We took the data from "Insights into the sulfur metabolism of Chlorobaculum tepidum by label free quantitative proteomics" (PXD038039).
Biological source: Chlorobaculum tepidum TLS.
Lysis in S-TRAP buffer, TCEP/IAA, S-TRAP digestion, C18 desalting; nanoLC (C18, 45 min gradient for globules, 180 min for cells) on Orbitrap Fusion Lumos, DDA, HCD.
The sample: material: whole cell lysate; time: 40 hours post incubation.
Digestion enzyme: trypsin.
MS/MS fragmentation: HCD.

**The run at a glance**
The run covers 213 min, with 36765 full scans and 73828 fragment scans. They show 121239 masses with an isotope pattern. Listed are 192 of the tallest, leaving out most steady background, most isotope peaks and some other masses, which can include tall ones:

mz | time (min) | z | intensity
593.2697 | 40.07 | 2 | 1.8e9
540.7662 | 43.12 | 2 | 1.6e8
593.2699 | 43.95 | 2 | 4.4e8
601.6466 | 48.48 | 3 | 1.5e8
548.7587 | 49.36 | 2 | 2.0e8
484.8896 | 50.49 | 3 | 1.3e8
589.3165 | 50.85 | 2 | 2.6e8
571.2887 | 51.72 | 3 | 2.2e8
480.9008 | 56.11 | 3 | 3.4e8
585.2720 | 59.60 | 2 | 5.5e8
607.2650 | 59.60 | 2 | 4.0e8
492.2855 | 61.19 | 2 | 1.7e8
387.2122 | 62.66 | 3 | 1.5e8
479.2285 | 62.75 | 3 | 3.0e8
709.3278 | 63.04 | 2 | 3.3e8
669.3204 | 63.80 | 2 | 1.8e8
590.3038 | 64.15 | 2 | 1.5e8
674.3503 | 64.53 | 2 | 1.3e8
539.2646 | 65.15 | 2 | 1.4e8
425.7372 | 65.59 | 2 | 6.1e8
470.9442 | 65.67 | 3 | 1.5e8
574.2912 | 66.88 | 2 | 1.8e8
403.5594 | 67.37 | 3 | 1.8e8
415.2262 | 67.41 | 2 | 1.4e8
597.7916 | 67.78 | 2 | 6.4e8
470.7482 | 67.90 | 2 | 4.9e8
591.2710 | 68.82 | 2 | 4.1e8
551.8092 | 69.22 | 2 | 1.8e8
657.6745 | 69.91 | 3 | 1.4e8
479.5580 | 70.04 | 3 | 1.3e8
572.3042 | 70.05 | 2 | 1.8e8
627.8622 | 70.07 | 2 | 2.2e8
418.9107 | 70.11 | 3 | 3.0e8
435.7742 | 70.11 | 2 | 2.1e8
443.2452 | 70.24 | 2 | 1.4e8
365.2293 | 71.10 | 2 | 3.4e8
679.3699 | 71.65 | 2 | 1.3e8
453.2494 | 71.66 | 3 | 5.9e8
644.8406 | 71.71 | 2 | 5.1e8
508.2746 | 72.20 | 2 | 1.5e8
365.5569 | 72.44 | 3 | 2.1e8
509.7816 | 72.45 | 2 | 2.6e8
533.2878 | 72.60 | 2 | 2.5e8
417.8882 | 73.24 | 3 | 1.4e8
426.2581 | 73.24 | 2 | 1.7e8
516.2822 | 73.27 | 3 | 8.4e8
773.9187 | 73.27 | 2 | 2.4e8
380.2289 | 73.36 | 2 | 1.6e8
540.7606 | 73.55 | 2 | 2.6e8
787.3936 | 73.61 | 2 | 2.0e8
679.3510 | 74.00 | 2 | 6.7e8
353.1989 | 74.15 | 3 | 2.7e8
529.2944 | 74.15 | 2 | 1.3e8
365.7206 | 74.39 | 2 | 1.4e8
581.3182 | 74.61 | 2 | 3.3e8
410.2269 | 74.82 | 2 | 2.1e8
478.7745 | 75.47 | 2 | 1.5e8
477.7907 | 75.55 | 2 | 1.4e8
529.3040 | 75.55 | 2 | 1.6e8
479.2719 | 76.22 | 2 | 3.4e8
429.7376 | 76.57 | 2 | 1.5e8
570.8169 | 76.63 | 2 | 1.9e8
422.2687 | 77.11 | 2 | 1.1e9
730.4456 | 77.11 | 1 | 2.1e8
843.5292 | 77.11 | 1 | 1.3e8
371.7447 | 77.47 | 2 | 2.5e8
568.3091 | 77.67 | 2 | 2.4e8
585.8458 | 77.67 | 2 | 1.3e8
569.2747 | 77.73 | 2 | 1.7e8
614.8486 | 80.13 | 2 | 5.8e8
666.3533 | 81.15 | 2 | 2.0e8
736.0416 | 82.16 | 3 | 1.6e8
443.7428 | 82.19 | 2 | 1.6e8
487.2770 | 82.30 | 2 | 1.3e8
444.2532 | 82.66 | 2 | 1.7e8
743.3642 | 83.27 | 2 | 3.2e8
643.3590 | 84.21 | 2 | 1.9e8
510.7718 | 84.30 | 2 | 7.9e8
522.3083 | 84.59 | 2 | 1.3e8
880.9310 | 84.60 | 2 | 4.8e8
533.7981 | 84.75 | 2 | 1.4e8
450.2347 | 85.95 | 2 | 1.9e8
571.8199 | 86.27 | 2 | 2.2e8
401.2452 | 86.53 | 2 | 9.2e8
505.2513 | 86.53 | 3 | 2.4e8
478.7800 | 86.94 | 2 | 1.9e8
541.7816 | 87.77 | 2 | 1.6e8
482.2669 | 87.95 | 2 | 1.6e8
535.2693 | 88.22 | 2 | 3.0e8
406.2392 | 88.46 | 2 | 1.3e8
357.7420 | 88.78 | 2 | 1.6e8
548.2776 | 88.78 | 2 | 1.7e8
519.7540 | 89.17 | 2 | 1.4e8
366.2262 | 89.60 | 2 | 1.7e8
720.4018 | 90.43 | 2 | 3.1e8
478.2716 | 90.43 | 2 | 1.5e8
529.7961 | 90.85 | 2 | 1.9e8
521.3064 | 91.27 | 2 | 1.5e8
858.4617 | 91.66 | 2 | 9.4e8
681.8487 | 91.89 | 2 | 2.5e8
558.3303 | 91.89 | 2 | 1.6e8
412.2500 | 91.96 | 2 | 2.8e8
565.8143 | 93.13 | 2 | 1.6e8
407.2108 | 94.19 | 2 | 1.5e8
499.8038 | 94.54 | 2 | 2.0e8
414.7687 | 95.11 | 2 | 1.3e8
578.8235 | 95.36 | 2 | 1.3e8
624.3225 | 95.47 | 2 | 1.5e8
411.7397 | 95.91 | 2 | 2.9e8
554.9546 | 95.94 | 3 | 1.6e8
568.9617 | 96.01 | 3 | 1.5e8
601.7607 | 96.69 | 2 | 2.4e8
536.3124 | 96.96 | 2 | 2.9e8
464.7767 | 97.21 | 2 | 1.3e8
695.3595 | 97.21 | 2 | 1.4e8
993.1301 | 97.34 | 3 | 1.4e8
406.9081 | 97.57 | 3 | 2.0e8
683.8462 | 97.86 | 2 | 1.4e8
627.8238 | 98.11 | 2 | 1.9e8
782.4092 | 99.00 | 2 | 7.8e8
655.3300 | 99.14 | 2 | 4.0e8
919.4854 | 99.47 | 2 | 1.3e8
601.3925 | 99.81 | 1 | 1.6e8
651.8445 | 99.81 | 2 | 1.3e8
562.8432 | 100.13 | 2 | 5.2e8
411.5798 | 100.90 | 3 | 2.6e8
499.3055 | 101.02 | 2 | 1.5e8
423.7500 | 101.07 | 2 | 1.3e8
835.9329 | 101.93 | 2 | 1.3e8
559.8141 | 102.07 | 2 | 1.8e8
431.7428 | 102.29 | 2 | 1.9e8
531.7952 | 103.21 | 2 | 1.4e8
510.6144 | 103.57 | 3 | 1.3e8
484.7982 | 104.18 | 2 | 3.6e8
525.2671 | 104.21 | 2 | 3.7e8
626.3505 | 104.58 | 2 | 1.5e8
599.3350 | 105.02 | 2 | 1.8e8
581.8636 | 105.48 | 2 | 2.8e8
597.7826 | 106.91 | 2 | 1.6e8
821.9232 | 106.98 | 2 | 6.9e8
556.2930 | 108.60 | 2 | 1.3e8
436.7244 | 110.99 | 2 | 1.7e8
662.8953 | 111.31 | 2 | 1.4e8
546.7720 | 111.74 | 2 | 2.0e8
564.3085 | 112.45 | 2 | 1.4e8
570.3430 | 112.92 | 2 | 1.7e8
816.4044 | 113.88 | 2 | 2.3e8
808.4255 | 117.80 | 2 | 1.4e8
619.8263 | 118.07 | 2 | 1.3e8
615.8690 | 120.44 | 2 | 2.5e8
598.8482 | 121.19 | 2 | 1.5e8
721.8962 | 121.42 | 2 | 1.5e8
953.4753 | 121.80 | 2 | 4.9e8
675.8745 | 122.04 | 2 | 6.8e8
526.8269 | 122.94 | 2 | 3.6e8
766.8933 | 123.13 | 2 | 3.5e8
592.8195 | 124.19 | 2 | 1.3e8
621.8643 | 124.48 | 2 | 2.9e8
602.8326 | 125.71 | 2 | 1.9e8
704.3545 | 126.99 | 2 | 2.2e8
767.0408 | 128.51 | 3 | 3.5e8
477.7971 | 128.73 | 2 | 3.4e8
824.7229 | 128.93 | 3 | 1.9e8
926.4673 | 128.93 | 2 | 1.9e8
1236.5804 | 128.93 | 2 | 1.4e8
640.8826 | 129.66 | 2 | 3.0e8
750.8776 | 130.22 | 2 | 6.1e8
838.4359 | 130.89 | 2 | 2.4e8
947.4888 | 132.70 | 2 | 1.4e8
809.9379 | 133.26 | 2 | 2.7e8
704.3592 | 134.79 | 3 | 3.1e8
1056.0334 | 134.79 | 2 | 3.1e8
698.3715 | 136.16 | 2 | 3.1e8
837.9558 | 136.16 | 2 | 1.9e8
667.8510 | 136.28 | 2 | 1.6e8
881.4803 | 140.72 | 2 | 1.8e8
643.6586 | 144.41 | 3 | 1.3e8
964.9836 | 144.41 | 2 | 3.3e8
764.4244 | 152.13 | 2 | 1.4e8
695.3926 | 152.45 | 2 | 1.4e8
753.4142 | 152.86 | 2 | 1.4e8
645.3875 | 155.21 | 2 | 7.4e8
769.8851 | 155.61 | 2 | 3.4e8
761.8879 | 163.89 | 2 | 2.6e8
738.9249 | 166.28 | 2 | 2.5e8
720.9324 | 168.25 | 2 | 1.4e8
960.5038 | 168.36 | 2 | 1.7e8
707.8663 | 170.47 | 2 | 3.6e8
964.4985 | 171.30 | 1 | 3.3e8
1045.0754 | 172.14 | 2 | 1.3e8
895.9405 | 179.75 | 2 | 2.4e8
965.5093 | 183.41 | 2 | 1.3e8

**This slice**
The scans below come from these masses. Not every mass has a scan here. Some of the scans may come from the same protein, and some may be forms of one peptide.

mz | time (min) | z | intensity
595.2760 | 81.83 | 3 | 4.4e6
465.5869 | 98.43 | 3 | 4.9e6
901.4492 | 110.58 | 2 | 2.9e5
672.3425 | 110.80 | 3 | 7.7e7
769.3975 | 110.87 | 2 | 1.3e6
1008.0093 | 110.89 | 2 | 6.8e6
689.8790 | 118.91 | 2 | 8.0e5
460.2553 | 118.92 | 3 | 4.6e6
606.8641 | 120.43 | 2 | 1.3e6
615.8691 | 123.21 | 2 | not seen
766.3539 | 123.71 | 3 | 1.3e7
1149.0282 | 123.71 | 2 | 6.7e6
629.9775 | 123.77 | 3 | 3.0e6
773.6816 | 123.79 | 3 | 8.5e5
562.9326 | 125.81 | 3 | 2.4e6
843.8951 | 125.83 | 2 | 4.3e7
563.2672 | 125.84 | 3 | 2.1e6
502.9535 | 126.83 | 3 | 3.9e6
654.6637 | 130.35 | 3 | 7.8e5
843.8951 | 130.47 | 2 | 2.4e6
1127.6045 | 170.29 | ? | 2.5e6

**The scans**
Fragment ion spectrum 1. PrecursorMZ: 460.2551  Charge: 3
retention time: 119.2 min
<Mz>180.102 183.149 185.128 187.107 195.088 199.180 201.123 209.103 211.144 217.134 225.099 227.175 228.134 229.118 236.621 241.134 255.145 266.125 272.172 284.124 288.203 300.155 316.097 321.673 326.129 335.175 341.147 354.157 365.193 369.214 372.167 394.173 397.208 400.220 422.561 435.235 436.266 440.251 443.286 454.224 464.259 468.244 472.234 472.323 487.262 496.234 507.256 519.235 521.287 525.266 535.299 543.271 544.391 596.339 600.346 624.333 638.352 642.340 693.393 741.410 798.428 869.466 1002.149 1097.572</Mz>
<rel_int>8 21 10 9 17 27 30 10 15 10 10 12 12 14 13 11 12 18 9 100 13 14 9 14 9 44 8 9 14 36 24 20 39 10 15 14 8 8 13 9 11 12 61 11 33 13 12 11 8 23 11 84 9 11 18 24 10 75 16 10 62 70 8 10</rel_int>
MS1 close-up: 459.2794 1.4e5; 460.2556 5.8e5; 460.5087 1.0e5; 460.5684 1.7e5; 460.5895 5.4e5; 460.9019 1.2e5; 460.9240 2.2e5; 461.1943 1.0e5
Peaks accounted for: y3 +GMK (335.175) | y4 +H (472.234) | y4++ (236.621) | y5 +A (543.271) | y6 +V (642.340) | y6++ (321.673) | y7 +V (741.410) | y8 +G (798.428) | y9 +A (869.466) | y9++ (435.235) | y11 +DI (1097.572) | y13+++ +PA (422.561) | b2 +LP (211.144) | b4 +AD (397.208) | b7 +IAG (638.352) | y4-H2O (454.224) | y13-H2O++ (624.333) | a2 (183.149) | a4 (369.214) | internal IA (185.128) | internal HG (195.088) | internal DI-CO (201.123) | internal AH (209.103) | internal AGV (228.134) | internal DI (229.118) | internal AHG (266.125) | internal PAD (284.124) | internal ADI (300.155) | internal HGM (326.129) | internal VAHG (365.193) | internal PADIA (468.244) | internal PADIAG (525.266)
Proposed peptide: LPADIAGVVAHGMK
Chance of being right: 0.99
From: Glutamine synthetase (glnA, Q8KCK4)

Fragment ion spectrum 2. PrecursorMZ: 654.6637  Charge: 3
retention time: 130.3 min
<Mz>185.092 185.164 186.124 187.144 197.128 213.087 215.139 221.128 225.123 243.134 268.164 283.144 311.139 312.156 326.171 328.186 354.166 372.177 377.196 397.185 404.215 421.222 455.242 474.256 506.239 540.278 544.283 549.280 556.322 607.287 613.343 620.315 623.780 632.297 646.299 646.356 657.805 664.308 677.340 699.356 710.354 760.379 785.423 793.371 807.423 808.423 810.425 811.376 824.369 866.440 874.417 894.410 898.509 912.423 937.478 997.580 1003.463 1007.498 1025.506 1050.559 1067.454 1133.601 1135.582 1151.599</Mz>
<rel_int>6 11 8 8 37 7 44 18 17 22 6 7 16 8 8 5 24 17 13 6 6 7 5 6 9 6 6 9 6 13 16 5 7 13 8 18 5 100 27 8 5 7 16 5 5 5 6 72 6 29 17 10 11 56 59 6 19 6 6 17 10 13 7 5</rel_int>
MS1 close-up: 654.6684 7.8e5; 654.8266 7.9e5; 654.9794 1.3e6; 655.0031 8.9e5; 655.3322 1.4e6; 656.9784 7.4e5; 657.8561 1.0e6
Peaks accounted for: y3 +AMR (377.196) | y4 +E (506.239) | y5 +T (607.287) | y6 +G (664.308) | y7 +F (811.376) | y8 +T (912.423) | y9 +L (1025.506) | b6 (646.356) | b8 +YG (866.440) | b9 +A (937.478) | b10 +L (1050.559) | b11 +T (1151.599) | y6-H2O (646.299) | y7-H2O (793.371) | y7-H2O++ (397.185) | y8-H2O (894.410) | y9-H2O (1007.498) | b11-H2O (1133.601) | internal LT-CO (187.144) | internal PV (197.128) | internal LT (215.139) | internal PVA (268.164)
Proposed peptide: KPVASYYGALTFGTEAMR
Chance of being right: 0.99
From: Glutamine synthetase (glnA, Q8KCK4)
Apparently also in the isolation window: EIELVDPVENM(ox)GAQM(ox)VR (3+, m/z 654.65): b2 (243.134) | b3 (372.177) | y3 (421.222) | y4 (549.280) | y5 (620.315) | y6 (677.340) | b6 (699.356) | y7 (824.369) | y9 (1067.454)

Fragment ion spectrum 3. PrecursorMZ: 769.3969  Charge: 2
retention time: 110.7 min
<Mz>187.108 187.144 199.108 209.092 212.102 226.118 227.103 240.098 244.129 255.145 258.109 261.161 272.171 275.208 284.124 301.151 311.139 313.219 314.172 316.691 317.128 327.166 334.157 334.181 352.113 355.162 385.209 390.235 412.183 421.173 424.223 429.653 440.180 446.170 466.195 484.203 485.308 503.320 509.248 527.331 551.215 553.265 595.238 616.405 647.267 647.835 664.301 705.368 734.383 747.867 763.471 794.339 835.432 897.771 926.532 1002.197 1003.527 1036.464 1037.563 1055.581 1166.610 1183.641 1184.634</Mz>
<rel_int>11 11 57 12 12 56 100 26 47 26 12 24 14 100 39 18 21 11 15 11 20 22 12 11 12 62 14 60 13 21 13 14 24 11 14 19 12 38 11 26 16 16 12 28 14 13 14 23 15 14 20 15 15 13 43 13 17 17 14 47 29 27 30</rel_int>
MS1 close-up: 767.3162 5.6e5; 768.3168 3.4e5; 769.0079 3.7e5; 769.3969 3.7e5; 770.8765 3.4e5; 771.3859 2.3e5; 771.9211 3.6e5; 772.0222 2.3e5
Peaks accounted for: y2 +KK (275.208) | y3 +D (390.235) | y4 +I (503.320) | y5 +L (616.405) | y6 +F (763.471) | y7 +Y (926.532) | y8 +E (1055.581) | y9 +Q (1183.641) | y11++ +PE (705.368) | b3 +AGP (226.118) | b4 +E (355.162) | y4-H2O (485.308) | y8-H2O (1037.563) | y9-NH3 (1166.610) | y10-H2O++ (647.835) | b5-NH3 (466.195) | b6-NH3 (595.238) | a4 (327.166) | internal GPE (284.124) | internal GPEQ (412.183) | internal QEY (421.173) | internal YFL (424.223) | internal EYF (440.180) | internal PEQE (484.203) | internal EYFL (553.265) | internal PEQEY (647.267) | internal PEQEYF (794.339)
Proposed peptide: AGPEQEYFLIDKK
Chance of being right: 0.99
From: Glutamine synthetase (glnA, Q8KCK4)

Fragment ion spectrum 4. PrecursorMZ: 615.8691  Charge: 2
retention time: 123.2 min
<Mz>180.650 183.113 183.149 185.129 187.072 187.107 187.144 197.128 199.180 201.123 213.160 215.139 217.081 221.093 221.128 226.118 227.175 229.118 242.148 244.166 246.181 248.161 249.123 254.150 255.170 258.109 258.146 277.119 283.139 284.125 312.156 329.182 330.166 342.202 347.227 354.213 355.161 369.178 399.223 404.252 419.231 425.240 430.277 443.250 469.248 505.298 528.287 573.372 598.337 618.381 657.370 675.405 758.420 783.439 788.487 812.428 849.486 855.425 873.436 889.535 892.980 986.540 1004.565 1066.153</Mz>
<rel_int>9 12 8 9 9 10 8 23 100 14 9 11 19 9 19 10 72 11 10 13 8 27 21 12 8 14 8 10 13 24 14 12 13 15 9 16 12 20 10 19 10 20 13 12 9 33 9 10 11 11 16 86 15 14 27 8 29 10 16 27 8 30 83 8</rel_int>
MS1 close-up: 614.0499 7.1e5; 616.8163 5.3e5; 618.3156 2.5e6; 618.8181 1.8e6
Peaks accounted for: y2 +TK (248.161) | y3 +V (347.227) | y4 +G (404.252) | y5 +T (505.298) | y6 +I (618.381) | y7 +G (675.405) | y8 +I (788.487) | y9 +T (889.535) | y10 +D (1004.565) | b2 +LL (227.175) | b3 +D (342.202) | b4 +T (443.250) | b4-H2O (425.240) | a2 (199.180) | internal VT-H2O (183.113) | internal TI-CO (187.144) | internal TI-H2O (197.128) | internal VT (201.123) | internal TI (215.139) | internal DT (217.081) | internal LD (229.118) | internal TGV (258.146) | internal LDT-H2O (312.156) | internal GITG (329.182) | internal LDT (330.166)
Proposed peptide: LLDTIGITGVTK
Chance of being right: 0.99
From: Glutamine synthetase (glnA, Q8KCK4)

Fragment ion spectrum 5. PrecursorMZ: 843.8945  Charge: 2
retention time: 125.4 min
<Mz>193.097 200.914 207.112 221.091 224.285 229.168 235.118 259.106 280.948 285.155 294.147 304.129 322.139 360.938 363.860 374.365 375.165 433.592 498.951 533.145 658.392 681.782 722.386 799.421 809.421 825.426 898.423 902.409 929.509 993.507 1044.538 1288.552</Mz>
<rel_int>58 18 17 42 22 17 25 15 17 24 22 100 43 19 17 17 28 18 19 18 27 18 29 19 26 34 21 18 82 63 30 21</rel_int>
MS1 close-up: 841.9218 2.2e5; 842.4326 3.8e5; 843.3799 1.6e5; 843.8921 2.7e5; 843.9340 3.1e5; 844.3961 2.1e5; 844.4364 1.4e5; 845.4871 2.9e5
Peaks accounted for: y2 +M(ox)K (294.147) | y6 (722.386) | y7 +S (809.421) | y9 +PS (993.507) | b2 +GY (221.091) | b3 +T (322.139) | y6-CH4SO (658.392) | y9-CH4SO (929.509) | y10-CH4SO (1044.538) | b3-H2O (304.129) | b4-H2O (375.165) | a2 (193.097)
Proposed peptide: GYTAWDPSSPAFLM(ox)K
Chance of being right: 0.90
From: Glutamine synthetase (glnA, Q8KCK4)

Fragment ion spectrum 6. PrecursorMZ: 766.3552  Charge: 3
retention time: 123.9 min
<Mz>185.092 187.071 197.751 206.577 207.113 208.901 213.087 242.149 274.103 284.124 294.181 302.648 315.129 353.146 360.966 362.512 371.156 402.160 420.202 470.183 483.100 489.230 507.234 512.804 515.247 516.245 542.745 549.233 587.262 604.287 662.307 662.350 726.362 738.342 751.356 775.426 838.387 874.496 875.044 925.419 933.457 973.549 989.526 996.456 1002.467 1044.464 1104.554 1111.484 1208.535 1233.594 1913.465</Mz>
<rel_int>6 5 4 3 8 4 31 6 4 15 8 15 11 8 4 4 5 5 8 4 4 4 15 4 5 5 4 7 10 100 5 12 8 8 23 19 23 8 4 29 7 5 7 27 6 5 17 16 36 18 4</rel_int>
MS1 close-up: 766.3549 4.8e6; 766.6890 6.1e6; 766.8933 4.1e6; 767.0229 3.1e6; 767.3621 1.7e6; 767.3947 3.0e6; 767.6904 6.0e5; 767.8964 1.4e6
Peaks accounted for: y4 (420.202) | y5 +S (507.234) | y6 +P (604.287) | y6++ (302.648) | y7 +F (751.356) | y8 +S (838.387) | y9 +S (925.419) | y10 +A (996.456) | y11 +D (1111.484) | y12 +P (1208.535) | b5 (549.233) | y6-NH3 (587.262) | a2 (207.113) | internal PS (185.092) | internal GE (187.071) | internal PD (213.087) | internal QL (242.149) | internal SGE (274.103) | internal GEP (284.124) | internal GEQ (315.129) | internal PDAS (371.156) | internal SGEQ (402.160)
Proposed peptide: FSGEQLIQGEPDASSFPSGGMR
Chance of being right: 0.99
From: Glutamine synthetase (glnA, Q8KCK4)
Apparently also in the isolation window: VSIEDDVISISAER (2+, m/z 766.89): y6 (662.350) | y7 (775.426) | y8 (874.496) | y9 (989.526) | y10 (1104.554) | y11 (1233.594)

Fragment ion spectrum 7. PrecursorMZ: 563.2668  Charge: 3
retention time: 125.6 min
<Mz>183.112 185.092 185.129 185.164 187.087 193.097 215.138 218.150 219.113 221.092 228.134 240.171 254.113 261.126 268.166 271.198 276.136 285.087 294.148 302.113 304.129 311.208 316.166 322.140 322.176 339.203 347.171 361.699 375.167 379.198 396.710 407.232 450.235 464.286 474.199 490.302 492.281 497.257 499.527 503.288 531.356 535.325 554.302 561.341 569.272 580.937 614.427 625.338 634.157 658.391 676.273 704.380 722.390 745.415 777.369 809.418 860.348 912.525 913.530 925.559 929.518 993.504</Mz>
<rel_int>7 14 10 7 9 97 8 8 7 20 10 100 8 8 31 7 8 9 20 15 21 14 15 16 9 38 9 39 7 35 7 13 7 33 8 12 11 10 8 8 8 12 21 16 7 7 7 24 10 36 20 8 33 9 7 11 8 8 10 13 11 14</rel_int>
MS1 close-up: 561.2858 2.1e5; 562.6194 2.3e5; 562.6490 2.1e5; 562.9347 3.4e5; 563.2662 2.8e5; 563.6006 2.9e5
Peaks accounted for: y2 +M(ox)K (294.148) | y3 +L (407.232) | y4 +F (554.302) | y5 +A (625.338) | y6 +P (722.390) | y6++ (361.699) | y7 +S (809.418) | y9 +PS (993.504) | y9++ (497.257) | b2 +GY (221.092) | b3 +T (322.140) | y2-H2O (276.136) | y4-CH4SO (490.302) | y5-CH4SO (561.341) | y6-CH4SO (658.391) | b3-H2O (304.129) | b4-H2O (375.167) | b6-H2O (676.273) | a2 (193.097) | internal PAF (316.166) | internal TAWD (474.199)
Proposed peptide: GYTAWDPSSPAFLM(ox)K at M+1
Chance of being right: 0.99
From: Glutamine synthetase (glnA, Q8KCK4)

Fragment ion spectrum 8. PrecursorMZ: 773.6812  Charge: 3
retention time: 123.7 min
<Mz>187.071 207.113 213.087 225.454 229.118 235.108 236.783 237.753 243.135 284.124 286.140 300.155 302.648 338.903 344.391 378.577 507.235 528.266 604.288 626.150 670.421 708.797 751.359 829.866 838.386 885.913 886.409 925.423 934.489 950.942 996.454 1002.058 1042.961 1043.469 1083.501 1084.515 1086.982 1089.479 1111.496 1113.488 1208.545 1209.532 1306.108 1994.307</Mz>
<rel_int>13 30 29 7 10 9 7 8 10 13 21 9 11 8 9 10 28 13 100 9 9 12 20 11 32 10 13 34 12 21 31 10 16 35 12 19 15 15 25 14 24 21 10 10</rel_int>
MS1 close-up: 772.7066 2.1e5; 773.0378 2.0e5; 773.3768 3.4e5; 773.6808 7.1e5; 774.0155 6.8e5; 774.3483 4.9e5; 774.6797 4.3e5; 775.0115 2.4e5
Against scan 6, this peptide measures about 21.98 Da heavier. Recurring here: that scan's y5, y6, y6++, y7, y8, y9 and y10.
Peaks accounted for: y5 (507.235) | y6 +P (604.288) | y6++ (302.648) | y7 +F (751.359) | y8 +S (838.386) | y9 +S (925.423) | y10 +A (996.454) | y14++ (708.797) | y17++ +LIQ (885.913) | y20++ +GEQ (1042.961) | b2 +FS (235.108) | b10 (1111.496) | b11 +P (1208.545) | a2 (207.113) | internal GE (187.071) | internal PD (213.087) | internal PDA (284.124) | y17++ isotope (886.409) | y20++ isotope (1043.469)
Proposed peptide: FSGEQLIQGEPDASSFPSGGMR plus a sodium ion in place of a proton (+21.982 Da), site not determined
Chance of being right: 0.90
From: Glutamine synthetase (glnA, Q8KCK4)

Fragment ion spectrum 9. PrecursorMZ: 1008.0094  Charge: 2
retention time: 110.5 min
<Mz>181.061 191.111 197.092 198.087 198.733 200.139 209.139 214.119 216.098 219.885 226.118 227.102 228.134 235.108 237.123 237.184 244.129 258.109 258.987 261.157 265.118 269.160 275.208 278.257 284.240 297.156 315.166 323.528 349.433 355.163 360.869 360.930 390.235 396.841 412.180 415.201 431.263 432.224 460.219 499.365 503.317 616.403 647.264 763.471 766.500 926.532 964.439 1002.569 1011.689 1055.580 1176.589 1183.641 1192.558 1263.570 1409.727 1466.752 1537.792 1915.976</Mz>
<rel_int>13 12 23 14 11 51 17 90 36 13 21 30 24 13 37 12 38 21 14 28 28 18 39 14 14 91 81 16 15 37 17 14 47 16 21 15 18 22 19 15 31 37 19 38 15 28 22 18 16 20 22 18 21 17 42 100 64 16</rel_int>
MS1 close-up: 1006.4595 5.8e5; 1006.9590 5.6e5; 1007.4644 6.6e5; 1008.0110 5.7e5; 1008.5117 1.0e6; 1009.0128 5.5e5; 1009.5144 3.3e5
Against scan 3, this peptide measures about 477.23 Da heavier. The two peak together, so the shorter may have broken off the longer in the ion source. The peaks in common include scan 3's y2, y3, y4, y5, y6, y7, y8 and y9.
Peaks accounted for: y2 +KK (275.208) | y3 +D (390.235) | y4 +I (503.317) | y5 +L (616.403) | y6 +F (763.471) | y7 +Y (926.532) | y8 +E (1055.580) | y9 +Q (1183.641) | y11 +PE (1409.727) | y12 +G (1466.752) | y13 +A (1537.792) | b2 +VN (214.119) | b3 +T (315.166) | b2-NH3 (197.092) | b3-H2O (297.156) | b4-H2O (460.219) | internal NT-H2O (198.087) | internal NT (216.098) | internal AGP (226.118) | internal PE (227.102) | internal YA (235.108) | internal TY-CO (237.123) | internal DK (244.129) | internal EQ (258.109) | internal FL (261.157) | internal TY (265.118) | internal PEQ (355.163) | internal GPEQ (412.180) | internal PEQEY (647.264)
Proposed peptide: VNTYAGPEQEYFLIDKK
Chance of being right: 0.99
From: Glutamine synthetase (glnA, Q8KCK4)

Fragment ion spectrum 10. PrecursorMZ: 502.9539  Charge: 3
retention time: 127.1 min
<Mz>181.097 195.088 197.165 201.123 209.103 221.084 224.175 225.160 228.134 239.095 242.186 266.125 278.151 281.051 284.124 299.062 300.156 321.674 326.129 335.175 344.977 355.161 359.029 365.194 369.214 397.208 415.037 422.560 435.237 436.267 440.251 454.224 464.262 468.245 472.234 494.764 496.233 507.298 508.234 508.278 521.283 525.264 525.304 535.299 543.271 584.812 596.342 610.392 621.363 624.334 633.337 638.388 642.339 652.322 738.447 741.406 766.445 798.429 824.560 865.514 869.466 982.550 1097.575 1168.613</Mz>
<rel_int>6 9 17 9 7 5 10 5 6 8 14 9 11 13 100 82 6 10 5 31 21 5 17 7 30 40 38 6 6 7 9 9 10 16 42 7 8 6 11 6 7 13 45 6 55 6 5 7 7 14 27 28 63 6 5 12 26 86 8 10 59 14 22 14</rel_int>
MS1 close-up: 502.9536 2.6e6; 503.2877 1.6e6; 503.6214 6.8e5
Against scan 1, the neutral mass is about 128.10 Da heavier. Shared peaks include scan 1's y6, y6++, y7, y8, y9, y9++, y11 and y13+++. Moved by the same mass: scan 1's b4 to 525.304 (b5 here), b7 to 766.445 (b8 here).
Peaks accounted for: y2 +MK (278.151) | y3 +G (335.175) | y4 +H (472.234) | y5 +A (543.271) | y6 +V (642.339) | y6++ (321.674) | y7 +V (741.406) | y8 +G (798.429) | y9 +A (869.466) | y9++ (435.237) | y10 +I (982.550) | y11 +D (1097.575) | y12 +A (1168.613) | y12++ (584.812) | y13++ +P (633.337) | y13+++ (422.560) | b2 +KL (242.186) | b5 +PAD (525.304) | b6 +I (638.388) | b8 +AG (766.445) | b9 +V (865.514) | y4-H2O (454.224) | y13-H2O++ (624.334) | b2-H2O (224.175) | b2-NH3 (225.160) | b5-H2O (507.298) | b5-NH3 (508.278) | b6-NH3 (621.363) | a6 (610.392) | a8 (738.447) | internal HG (195.088) | internal AH (209.103) | internal AGV (228.134) | internal AHG (266.125) | internal PAD (284.124) | internal ADI (300.156) | internal HGM (326.129) | internal VAHG (365.194) | internal LPAD (397.208) | internal PADIA (468.245) | internal PADIAG (525.264)
Proposed peptide: KLPADIAGVVAHGMK
Chance of being right: 0.99
From: Glutamine synthetase (glnA, Q8KCK4)

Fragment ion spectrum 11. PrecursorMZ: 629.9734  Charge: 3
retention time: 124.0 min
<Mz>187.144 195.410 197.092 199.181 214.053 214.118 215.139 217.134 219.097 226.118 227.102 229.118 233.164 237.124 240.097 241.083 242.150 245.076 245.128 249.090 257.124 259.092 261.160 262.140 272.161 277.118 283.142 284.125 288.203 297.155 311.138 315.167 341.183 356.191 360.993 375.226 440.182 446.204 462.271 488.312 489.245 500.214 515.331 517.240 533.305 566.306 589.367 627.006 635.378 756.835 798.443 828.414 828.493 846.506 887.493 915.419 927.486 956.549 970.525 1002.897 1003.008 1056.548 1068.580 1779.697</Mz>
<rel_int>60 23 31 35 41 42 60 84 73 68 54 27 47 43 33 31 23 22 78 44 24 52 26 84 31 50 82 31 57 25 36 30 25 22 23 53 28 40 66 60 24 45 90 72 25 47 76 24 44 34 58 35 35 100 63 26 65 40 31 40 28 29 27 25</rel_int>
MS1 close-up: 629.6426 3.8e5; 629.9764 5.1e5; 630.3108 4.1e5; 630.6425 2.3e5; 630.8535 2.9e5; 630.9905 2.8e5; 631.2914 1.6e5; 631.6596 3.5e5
Peaks accounted for: y2 +DK (262.140) | y3 +I (375.226) | y4 +L (488.312) | y5 +F (635.378) | y6 +Y (798.443) | y7 +E (927.486) | b2 +VN (214.118) | b3 +T (315.167) | b2-NH3 (197.092) | b3-H2O (297.155)
Proposed peptide: VNTYAGPEQ(deam)EYFLIDK
Chance of being right: 0.60
Alternatives: VNTYAGPEQEYFLIDK at M+1 (confidence 0.30)
From: Glutamine synthetase (glnA, Q8KCK4)

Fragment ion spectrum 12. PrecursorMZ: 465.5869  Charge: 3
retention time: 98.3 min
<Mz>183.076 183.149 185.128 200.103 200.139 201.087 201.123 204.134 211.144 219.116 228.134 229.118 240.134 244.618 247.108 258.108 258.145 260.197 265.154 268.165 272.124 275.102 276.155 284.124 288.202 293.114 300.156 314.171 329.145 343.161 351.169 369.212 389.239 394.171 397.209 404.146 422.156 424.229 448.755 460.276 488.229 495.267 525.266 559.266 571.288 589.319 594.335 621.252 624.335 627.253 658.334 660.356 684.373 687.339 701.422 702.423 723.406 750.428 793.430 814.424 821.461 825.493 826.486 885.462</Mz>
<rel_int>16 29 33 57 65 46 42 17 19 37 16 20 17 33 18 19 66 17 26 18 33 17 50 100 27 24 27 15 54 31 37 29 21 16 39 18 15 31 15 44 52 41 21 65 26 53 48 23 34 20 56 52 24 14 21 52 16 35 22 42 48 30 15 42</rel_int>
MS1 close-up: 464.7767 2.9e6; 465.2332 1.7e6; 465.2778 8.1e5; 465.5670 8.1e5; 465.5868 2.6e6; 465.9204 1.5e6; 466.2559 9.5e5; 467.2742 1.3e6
Against scan 1, this peptide measures about 16.00 Da heavier. Shared peaks include that scan's b2 and b4. Shifted by that mass, divided by the ion's charge: scan 1's y3 to 351.169, y4 to 488.229, y4++ to 244.618, y5 to 559.266, y6 to 658.334.
Peaks accounted for: y3 +GM(ox)K (351.169) | y4 +H (488.229) | y4++ (244.618) | y5 +A (559.266) | y6 +V (658.334) | y8 +GV (814.424) | y9 +A (885.462) | b2 +LP (211.144) | b4 +AD (397.209) | y4-CH4SO (424.229) | y5-CH4SO (495.267) | y6-CH4SO (594.335) | y8-CH4SO (750.428) | y9-CH4SO (821.461) | a2 (183.149) | a4 (369.212)
Proposed peptide: LPADIAGVVAHGM(ox)K
Chance of being right: 0.99
From: Glutamine synthetase (glnA, Q8KCK4)

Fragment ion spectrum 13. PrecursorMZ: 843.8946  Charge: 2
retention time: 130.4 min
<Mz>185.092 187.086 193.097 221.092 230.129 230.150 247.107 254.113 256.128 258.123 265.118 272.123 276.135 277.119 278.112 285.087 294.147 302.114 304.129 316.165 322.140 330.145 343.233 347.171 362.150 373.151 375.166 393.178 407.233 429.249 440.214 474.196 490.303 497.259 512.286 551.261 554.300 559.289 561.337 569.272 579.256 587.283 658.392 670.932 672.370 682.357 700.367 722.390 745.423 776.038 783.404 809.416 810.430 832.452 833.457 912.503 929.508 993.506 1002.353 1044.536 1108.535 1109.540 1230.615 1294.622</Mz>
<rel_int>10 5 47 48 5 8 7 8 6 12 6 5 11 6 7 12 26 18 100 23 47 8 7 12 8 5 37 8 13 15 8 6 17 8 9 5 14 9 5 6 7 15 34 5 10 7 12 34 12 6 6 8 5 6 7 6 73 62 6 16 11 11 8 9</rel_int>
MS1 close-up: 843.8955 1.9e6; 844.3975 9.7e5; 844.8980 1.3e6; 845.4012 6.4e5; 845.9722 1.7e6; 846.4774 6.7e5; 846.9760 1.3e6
The same precursor as scan 5, but 5 min later. Shared peaks include that scan's b2, b3, y2, y6, y7 and y9.
Peaks accounted for: y2 +M(ox)K (294.147) | y3 +L (407.233) | y4 +F (554.300) | y6 +PA (722.390) | y7 +S (809.416) | y9 +PS (993.506) | y9++ (497.259) | y10 +D (1108.535) | y11 +W (1294.622) | b2 +GY (221.092) | b3 +T (322.140) | b4 +A (393.178) | b5 +W (579.256) | y2-CH4SO (230.150) | y2-NH3 (277.119) | y3-CH4SO (343.233) | y4-CH4SO (490.303) | y5-CH4SO (561.337) | y6-CH4SO (658.392) | y7-CH4SO (745.423) | y8-CH4SO (832.452) | y8-NH3++ (440.214) | y9-CH4SO (929.508) | y10-CH4SO (1044.536) | y11-CH4SO (1230.615) | b3-H2O (304.129) | b4-H2O (375.166) | a2 (193.097) | a5 (551.261) | internal PS (185.092) | internal AW-CO (230.129) | internal YT-H2O (247.107) | internal PSS-H2O (254.113) | internal SPA (256.128) | internal AW (258.123) | internal YT (265.118) | internal PSS (272.123) | internal WD (302.114) | internal PAF (316.165) | internal AWD (373.151) | internal PAFL (429.249) | internal TAWD (474.196) | internal PSSPAF (587.283) | y10 isotope (1109.540)
Proposed peptide: GYTAWDPSSPAFLM(ox)K
Chance of being right: 0.99
From: Glutamine synthetase (glnA, Q8KCK4)

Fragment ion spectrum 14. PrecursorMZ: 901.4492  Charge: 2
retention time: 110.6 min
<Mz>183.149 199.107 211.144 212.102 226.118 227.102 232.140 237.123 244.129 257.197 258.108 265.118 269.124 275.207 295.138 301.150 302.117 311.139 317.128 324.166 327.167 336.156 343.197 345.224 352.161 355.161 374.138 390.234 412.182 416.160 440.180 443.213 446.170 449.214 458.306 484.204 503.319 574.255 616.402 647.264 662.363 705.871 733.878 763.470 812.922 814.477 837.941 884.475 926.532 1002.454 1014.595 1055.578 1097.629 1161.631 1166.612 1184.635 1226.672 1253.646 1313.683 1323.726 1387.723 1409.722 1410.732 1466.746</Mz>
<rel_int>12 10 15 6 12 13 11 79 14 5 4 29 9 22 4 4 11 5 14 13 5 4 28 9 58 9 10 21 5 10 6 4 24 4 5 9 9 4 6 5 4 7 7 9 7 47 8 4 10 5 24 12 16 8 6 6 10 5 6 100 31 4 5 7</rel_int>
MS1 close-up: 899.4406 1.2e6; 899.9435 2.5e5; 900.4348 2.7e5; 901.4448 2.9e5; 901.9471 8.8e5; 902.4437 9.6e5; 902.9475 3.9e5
Compared with scan 9, this peptide measures about 213.12 Da lighter. The peaks in common include that scan's y3, y4, y5, y6, y7, y8, y11 and y12.
Peaks accounted for: y2 +KK (275.207) | y3 +D (390.234) | y4 +I (503.319) | y5 +L (616.402) | y6 +F (763.470) | y7 +Y (926.532) | y8 +E (1055.578) | y11 +PEQ (1409.722) | y12 +G (1466.746) | y12++ (733.878) | b2 +TY (265.118) | b3 +A (336.156) | y2-H2O (257.197) | y9-NH3 (1166.612) | a2 (237.123) | internal AGP (226.118) | internal PEQ (355.161) | internal GPEQ (412.182) | internal EYF (440.180) | internal PEQE (484.204) | internal PEQEY (647.264) | y11 isotope (1410.732)
Proposed peptide: TYAGPEQEYFLIDKK
Chance of being right: 0.90
From: Glutamine synthetase (glnA, Q8KCK4)

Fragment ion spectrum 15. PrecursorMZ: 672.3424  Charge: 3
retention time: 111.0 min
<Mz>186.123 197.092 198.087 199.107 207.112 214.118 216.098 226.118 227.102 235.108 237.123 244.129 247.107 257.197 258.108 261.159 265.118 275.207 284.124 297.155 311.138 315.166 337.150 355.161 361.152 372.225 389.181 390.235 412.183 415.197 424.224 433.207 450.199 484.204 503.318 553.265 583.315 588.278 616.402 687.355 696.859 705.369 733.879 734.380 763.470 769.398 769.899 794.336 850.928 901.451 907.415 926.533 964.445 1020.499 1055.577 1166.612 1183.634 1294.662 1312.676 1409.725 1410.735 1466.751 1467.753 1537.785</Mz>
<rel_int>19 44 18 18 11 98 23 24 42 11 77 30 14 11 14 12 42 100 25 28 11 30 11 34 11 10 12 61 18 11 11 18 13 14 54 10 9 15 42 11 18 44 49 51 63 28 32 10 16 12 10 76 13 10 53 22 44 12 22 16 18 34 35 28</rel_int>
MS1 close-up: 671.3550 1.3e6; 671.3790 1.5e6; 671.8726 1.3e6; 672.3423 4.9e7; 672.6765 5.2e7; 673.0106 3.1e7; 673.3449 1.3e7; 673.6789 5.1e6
Same neutral mass as scan 9, at another charge. Shared peaks include scan 9's y5, y6, y7, y8, y9, y11, y12 and y13.
Peaks accounted for: y2 +KK (275.207) | y3 +D (390.235) | y4 +I (503.318) | y5 +L (616.402) | y6 +F (763.470) | y7 +Y (926.533) | y8 +E (1055.577) | y9 +Q (1183.634) | y10 +E (1312.676) | y11 +P (1409.725) | y11++ (705.369) | y12 +G (1466.751) | y12++ (733.879) | y13 +A (1537.785) | y13++ (769.398) | y14++ +Y (850.928) | y15++ +T (901.451) | b2 +VN (214.118) | b3 +T (315.166) | y2-H2O (257.197) | y3-H2O (372.225) | y9-NH3 (1166.612) | y9-H2O++ (583.315) | y10-H2O (1294.662) | y11-NH3++ (696.859) | b2-NH3 (197.092) | b3-H2O (297.155) | b6-H2O (588.278) | a2 (186.123) | internal NT-H2O (198.087) | internal PE-CO (199.107) | internal YA-CO (207.112) | internal NT (216.098) | internal AGP (226.118) | internal PE (227.102) | internal YA (235.108) | internal TY-CO (237.123) | internal DK (244.129) | internal TY-H2O (247.107) | internal EQ (258.108) | internal FL (261.159) | internal TY (265.118) | internal GPE (284.124) | internal YF (311.138) | internal PEQ-H2O (337.150) | internal PEQ (355.161) | internal YAGP (389.181) | internal GPEQ (412.183) | internal YFL (424.224) | internal NTYA (450.199) | internal PEQE (484.204) | internal EYFL (553.265) | internal PEQEYF (794.336) | y12++ isotope (734.380) | y13++ isotope (769.899) | y11 isotope (1410.735) | y12 isotope (1467.753)
Proposed peptide: VNTYAGPEQEYFLIDKK
Chance of being right: 0.99
From: Glutamine synthetase (glnA, Q8KCK4)

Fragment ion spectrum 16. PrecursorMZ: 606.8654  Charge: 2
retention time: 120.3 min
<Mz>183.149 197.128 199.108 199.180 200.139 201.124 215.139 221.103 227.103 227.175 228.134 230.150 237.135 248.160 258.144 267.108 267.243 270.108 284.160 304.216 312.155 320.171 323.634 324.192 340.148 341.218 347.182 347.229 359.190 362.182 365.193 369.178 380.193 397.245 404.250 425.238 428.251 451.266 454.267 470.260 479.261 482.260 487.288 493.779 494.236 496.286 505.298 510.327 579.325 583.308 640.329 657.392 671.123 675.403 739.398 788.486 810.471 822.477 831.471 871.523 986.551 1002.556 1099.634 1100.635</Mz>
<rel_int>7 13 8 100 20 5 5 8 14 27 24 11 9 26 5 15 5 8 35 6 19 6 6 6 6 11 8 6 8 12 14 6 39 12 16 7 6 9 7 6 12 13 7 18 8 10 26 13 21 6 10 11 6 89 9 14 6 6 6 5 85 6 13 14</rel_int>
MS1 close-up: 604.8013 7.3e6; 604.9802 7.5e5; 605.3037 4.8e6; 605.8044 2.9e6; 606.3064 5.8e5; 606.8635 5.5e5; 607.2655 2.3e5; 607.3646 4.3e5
Peaks accounted for: y2 +TK (248.160) | y3 +V (347.229) | y4 +G (404.250) | y5 +T (505.298) | y7 +GI (675.403) | y8 +I (788.486) | y9 +T(-h2o) (871.523) | y10 +D (986.551) | y10++ (493.779) | y11 +L (1099.634) | b2 +LL (227.175) | b4 +DT(-h2o) (425.238) | y2-H2O (230.150) | y5-H2O (487.288) | y7-H2O (657.392) | b3-H2O (324.192) | a2 (199.180) | a4 (397.245) | internal T(-h2o)I (197.128) | internal VT (201.124) | internal IT (215.139) | internal TGV (258.144) | internal LDT(-h2o) (312.155) | internal TGVT (359.190) | internal DT(-h2o)IG (369.178) | y11 isotope (1100.635)
Proposed peptide: LLDT(-h2o)IGITGVTK
Chance of being right: 0.45
Alternatives: LLD(-h2o)TIGITGVTK (confidence 0.45)
From: Glutamine synthetase (glnA, Q8KCK4)

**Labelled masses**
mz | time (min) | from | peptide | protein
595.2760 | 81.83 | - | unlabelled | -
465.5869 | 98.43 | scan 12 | LPADIAGVVAHGM(ox)K | glnA
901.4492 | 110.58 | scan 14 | TYAGPEQEYFLIDKK | glnA
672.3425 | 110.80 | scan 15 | VNTYAGPEQEYFLIDKK | glnA
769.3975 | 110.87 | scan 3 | AGPEQEYFLIDKK | glnA
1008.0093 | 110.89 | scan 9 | VNTYAGPEQEYFLIDKK | glnA
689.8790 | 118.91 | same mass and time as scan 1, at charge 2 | LPADIAGVVAHGMK | glnA
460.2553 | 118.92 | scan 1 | LPADIAGVVAHGMK | glnA
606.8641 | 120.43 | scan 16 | LLDT(-h2o)IGITGVTK (site uncertain) | glnA
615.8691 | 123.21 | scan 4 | LLDTIGITGVTK | glnA
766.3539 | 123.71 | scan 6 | FSGEQLIQGEPDASSFPSGGMR | glnA
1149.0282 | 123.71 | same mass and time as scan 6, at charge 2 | FSGEQLIQGEPDASSFPSGGMR | glnA
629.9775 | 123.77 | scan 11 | VNTYAGPEQ(deam)EYFLIDK (uncertain) | glnA
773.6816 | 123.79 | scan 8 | FSGEQLIQGEPDASSFPSGGMR and a sodium ion in place of a proton (+21.982 Da), position not fixed by the fragments | glnA
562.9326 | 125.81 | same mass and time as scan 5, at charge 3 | GYTAWDPSSPAFLM(ox)K | glnA
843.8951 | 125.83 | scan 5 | GYTAWDPSSPAFLM(ox)K | glnA
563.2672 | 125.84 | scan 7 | GYTAWDPSSPAFLM(ox)K at M+1 | glnA
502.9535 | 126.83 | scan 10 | KLPADIAGVVAHGMK | glnA
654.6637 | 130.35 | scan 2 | KPVASYYGALTFGTEAMR | glnA
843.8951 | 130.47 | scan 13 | GYTAWDPSSPAFLM(ox)K | glnA
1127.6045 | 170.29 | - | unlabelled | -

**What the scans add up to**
- Scans 1, 2, 3, 4, 5, 6, 7, 8, 9, 10, 11, 12, 13, 14, 15 and 16: 10 peptides of Glutamine synthetase (glnA, Q8KCK4). These scans cover residues 7-24, 44-58, 100-121, 128-142 and 183-211 of its 714 residues.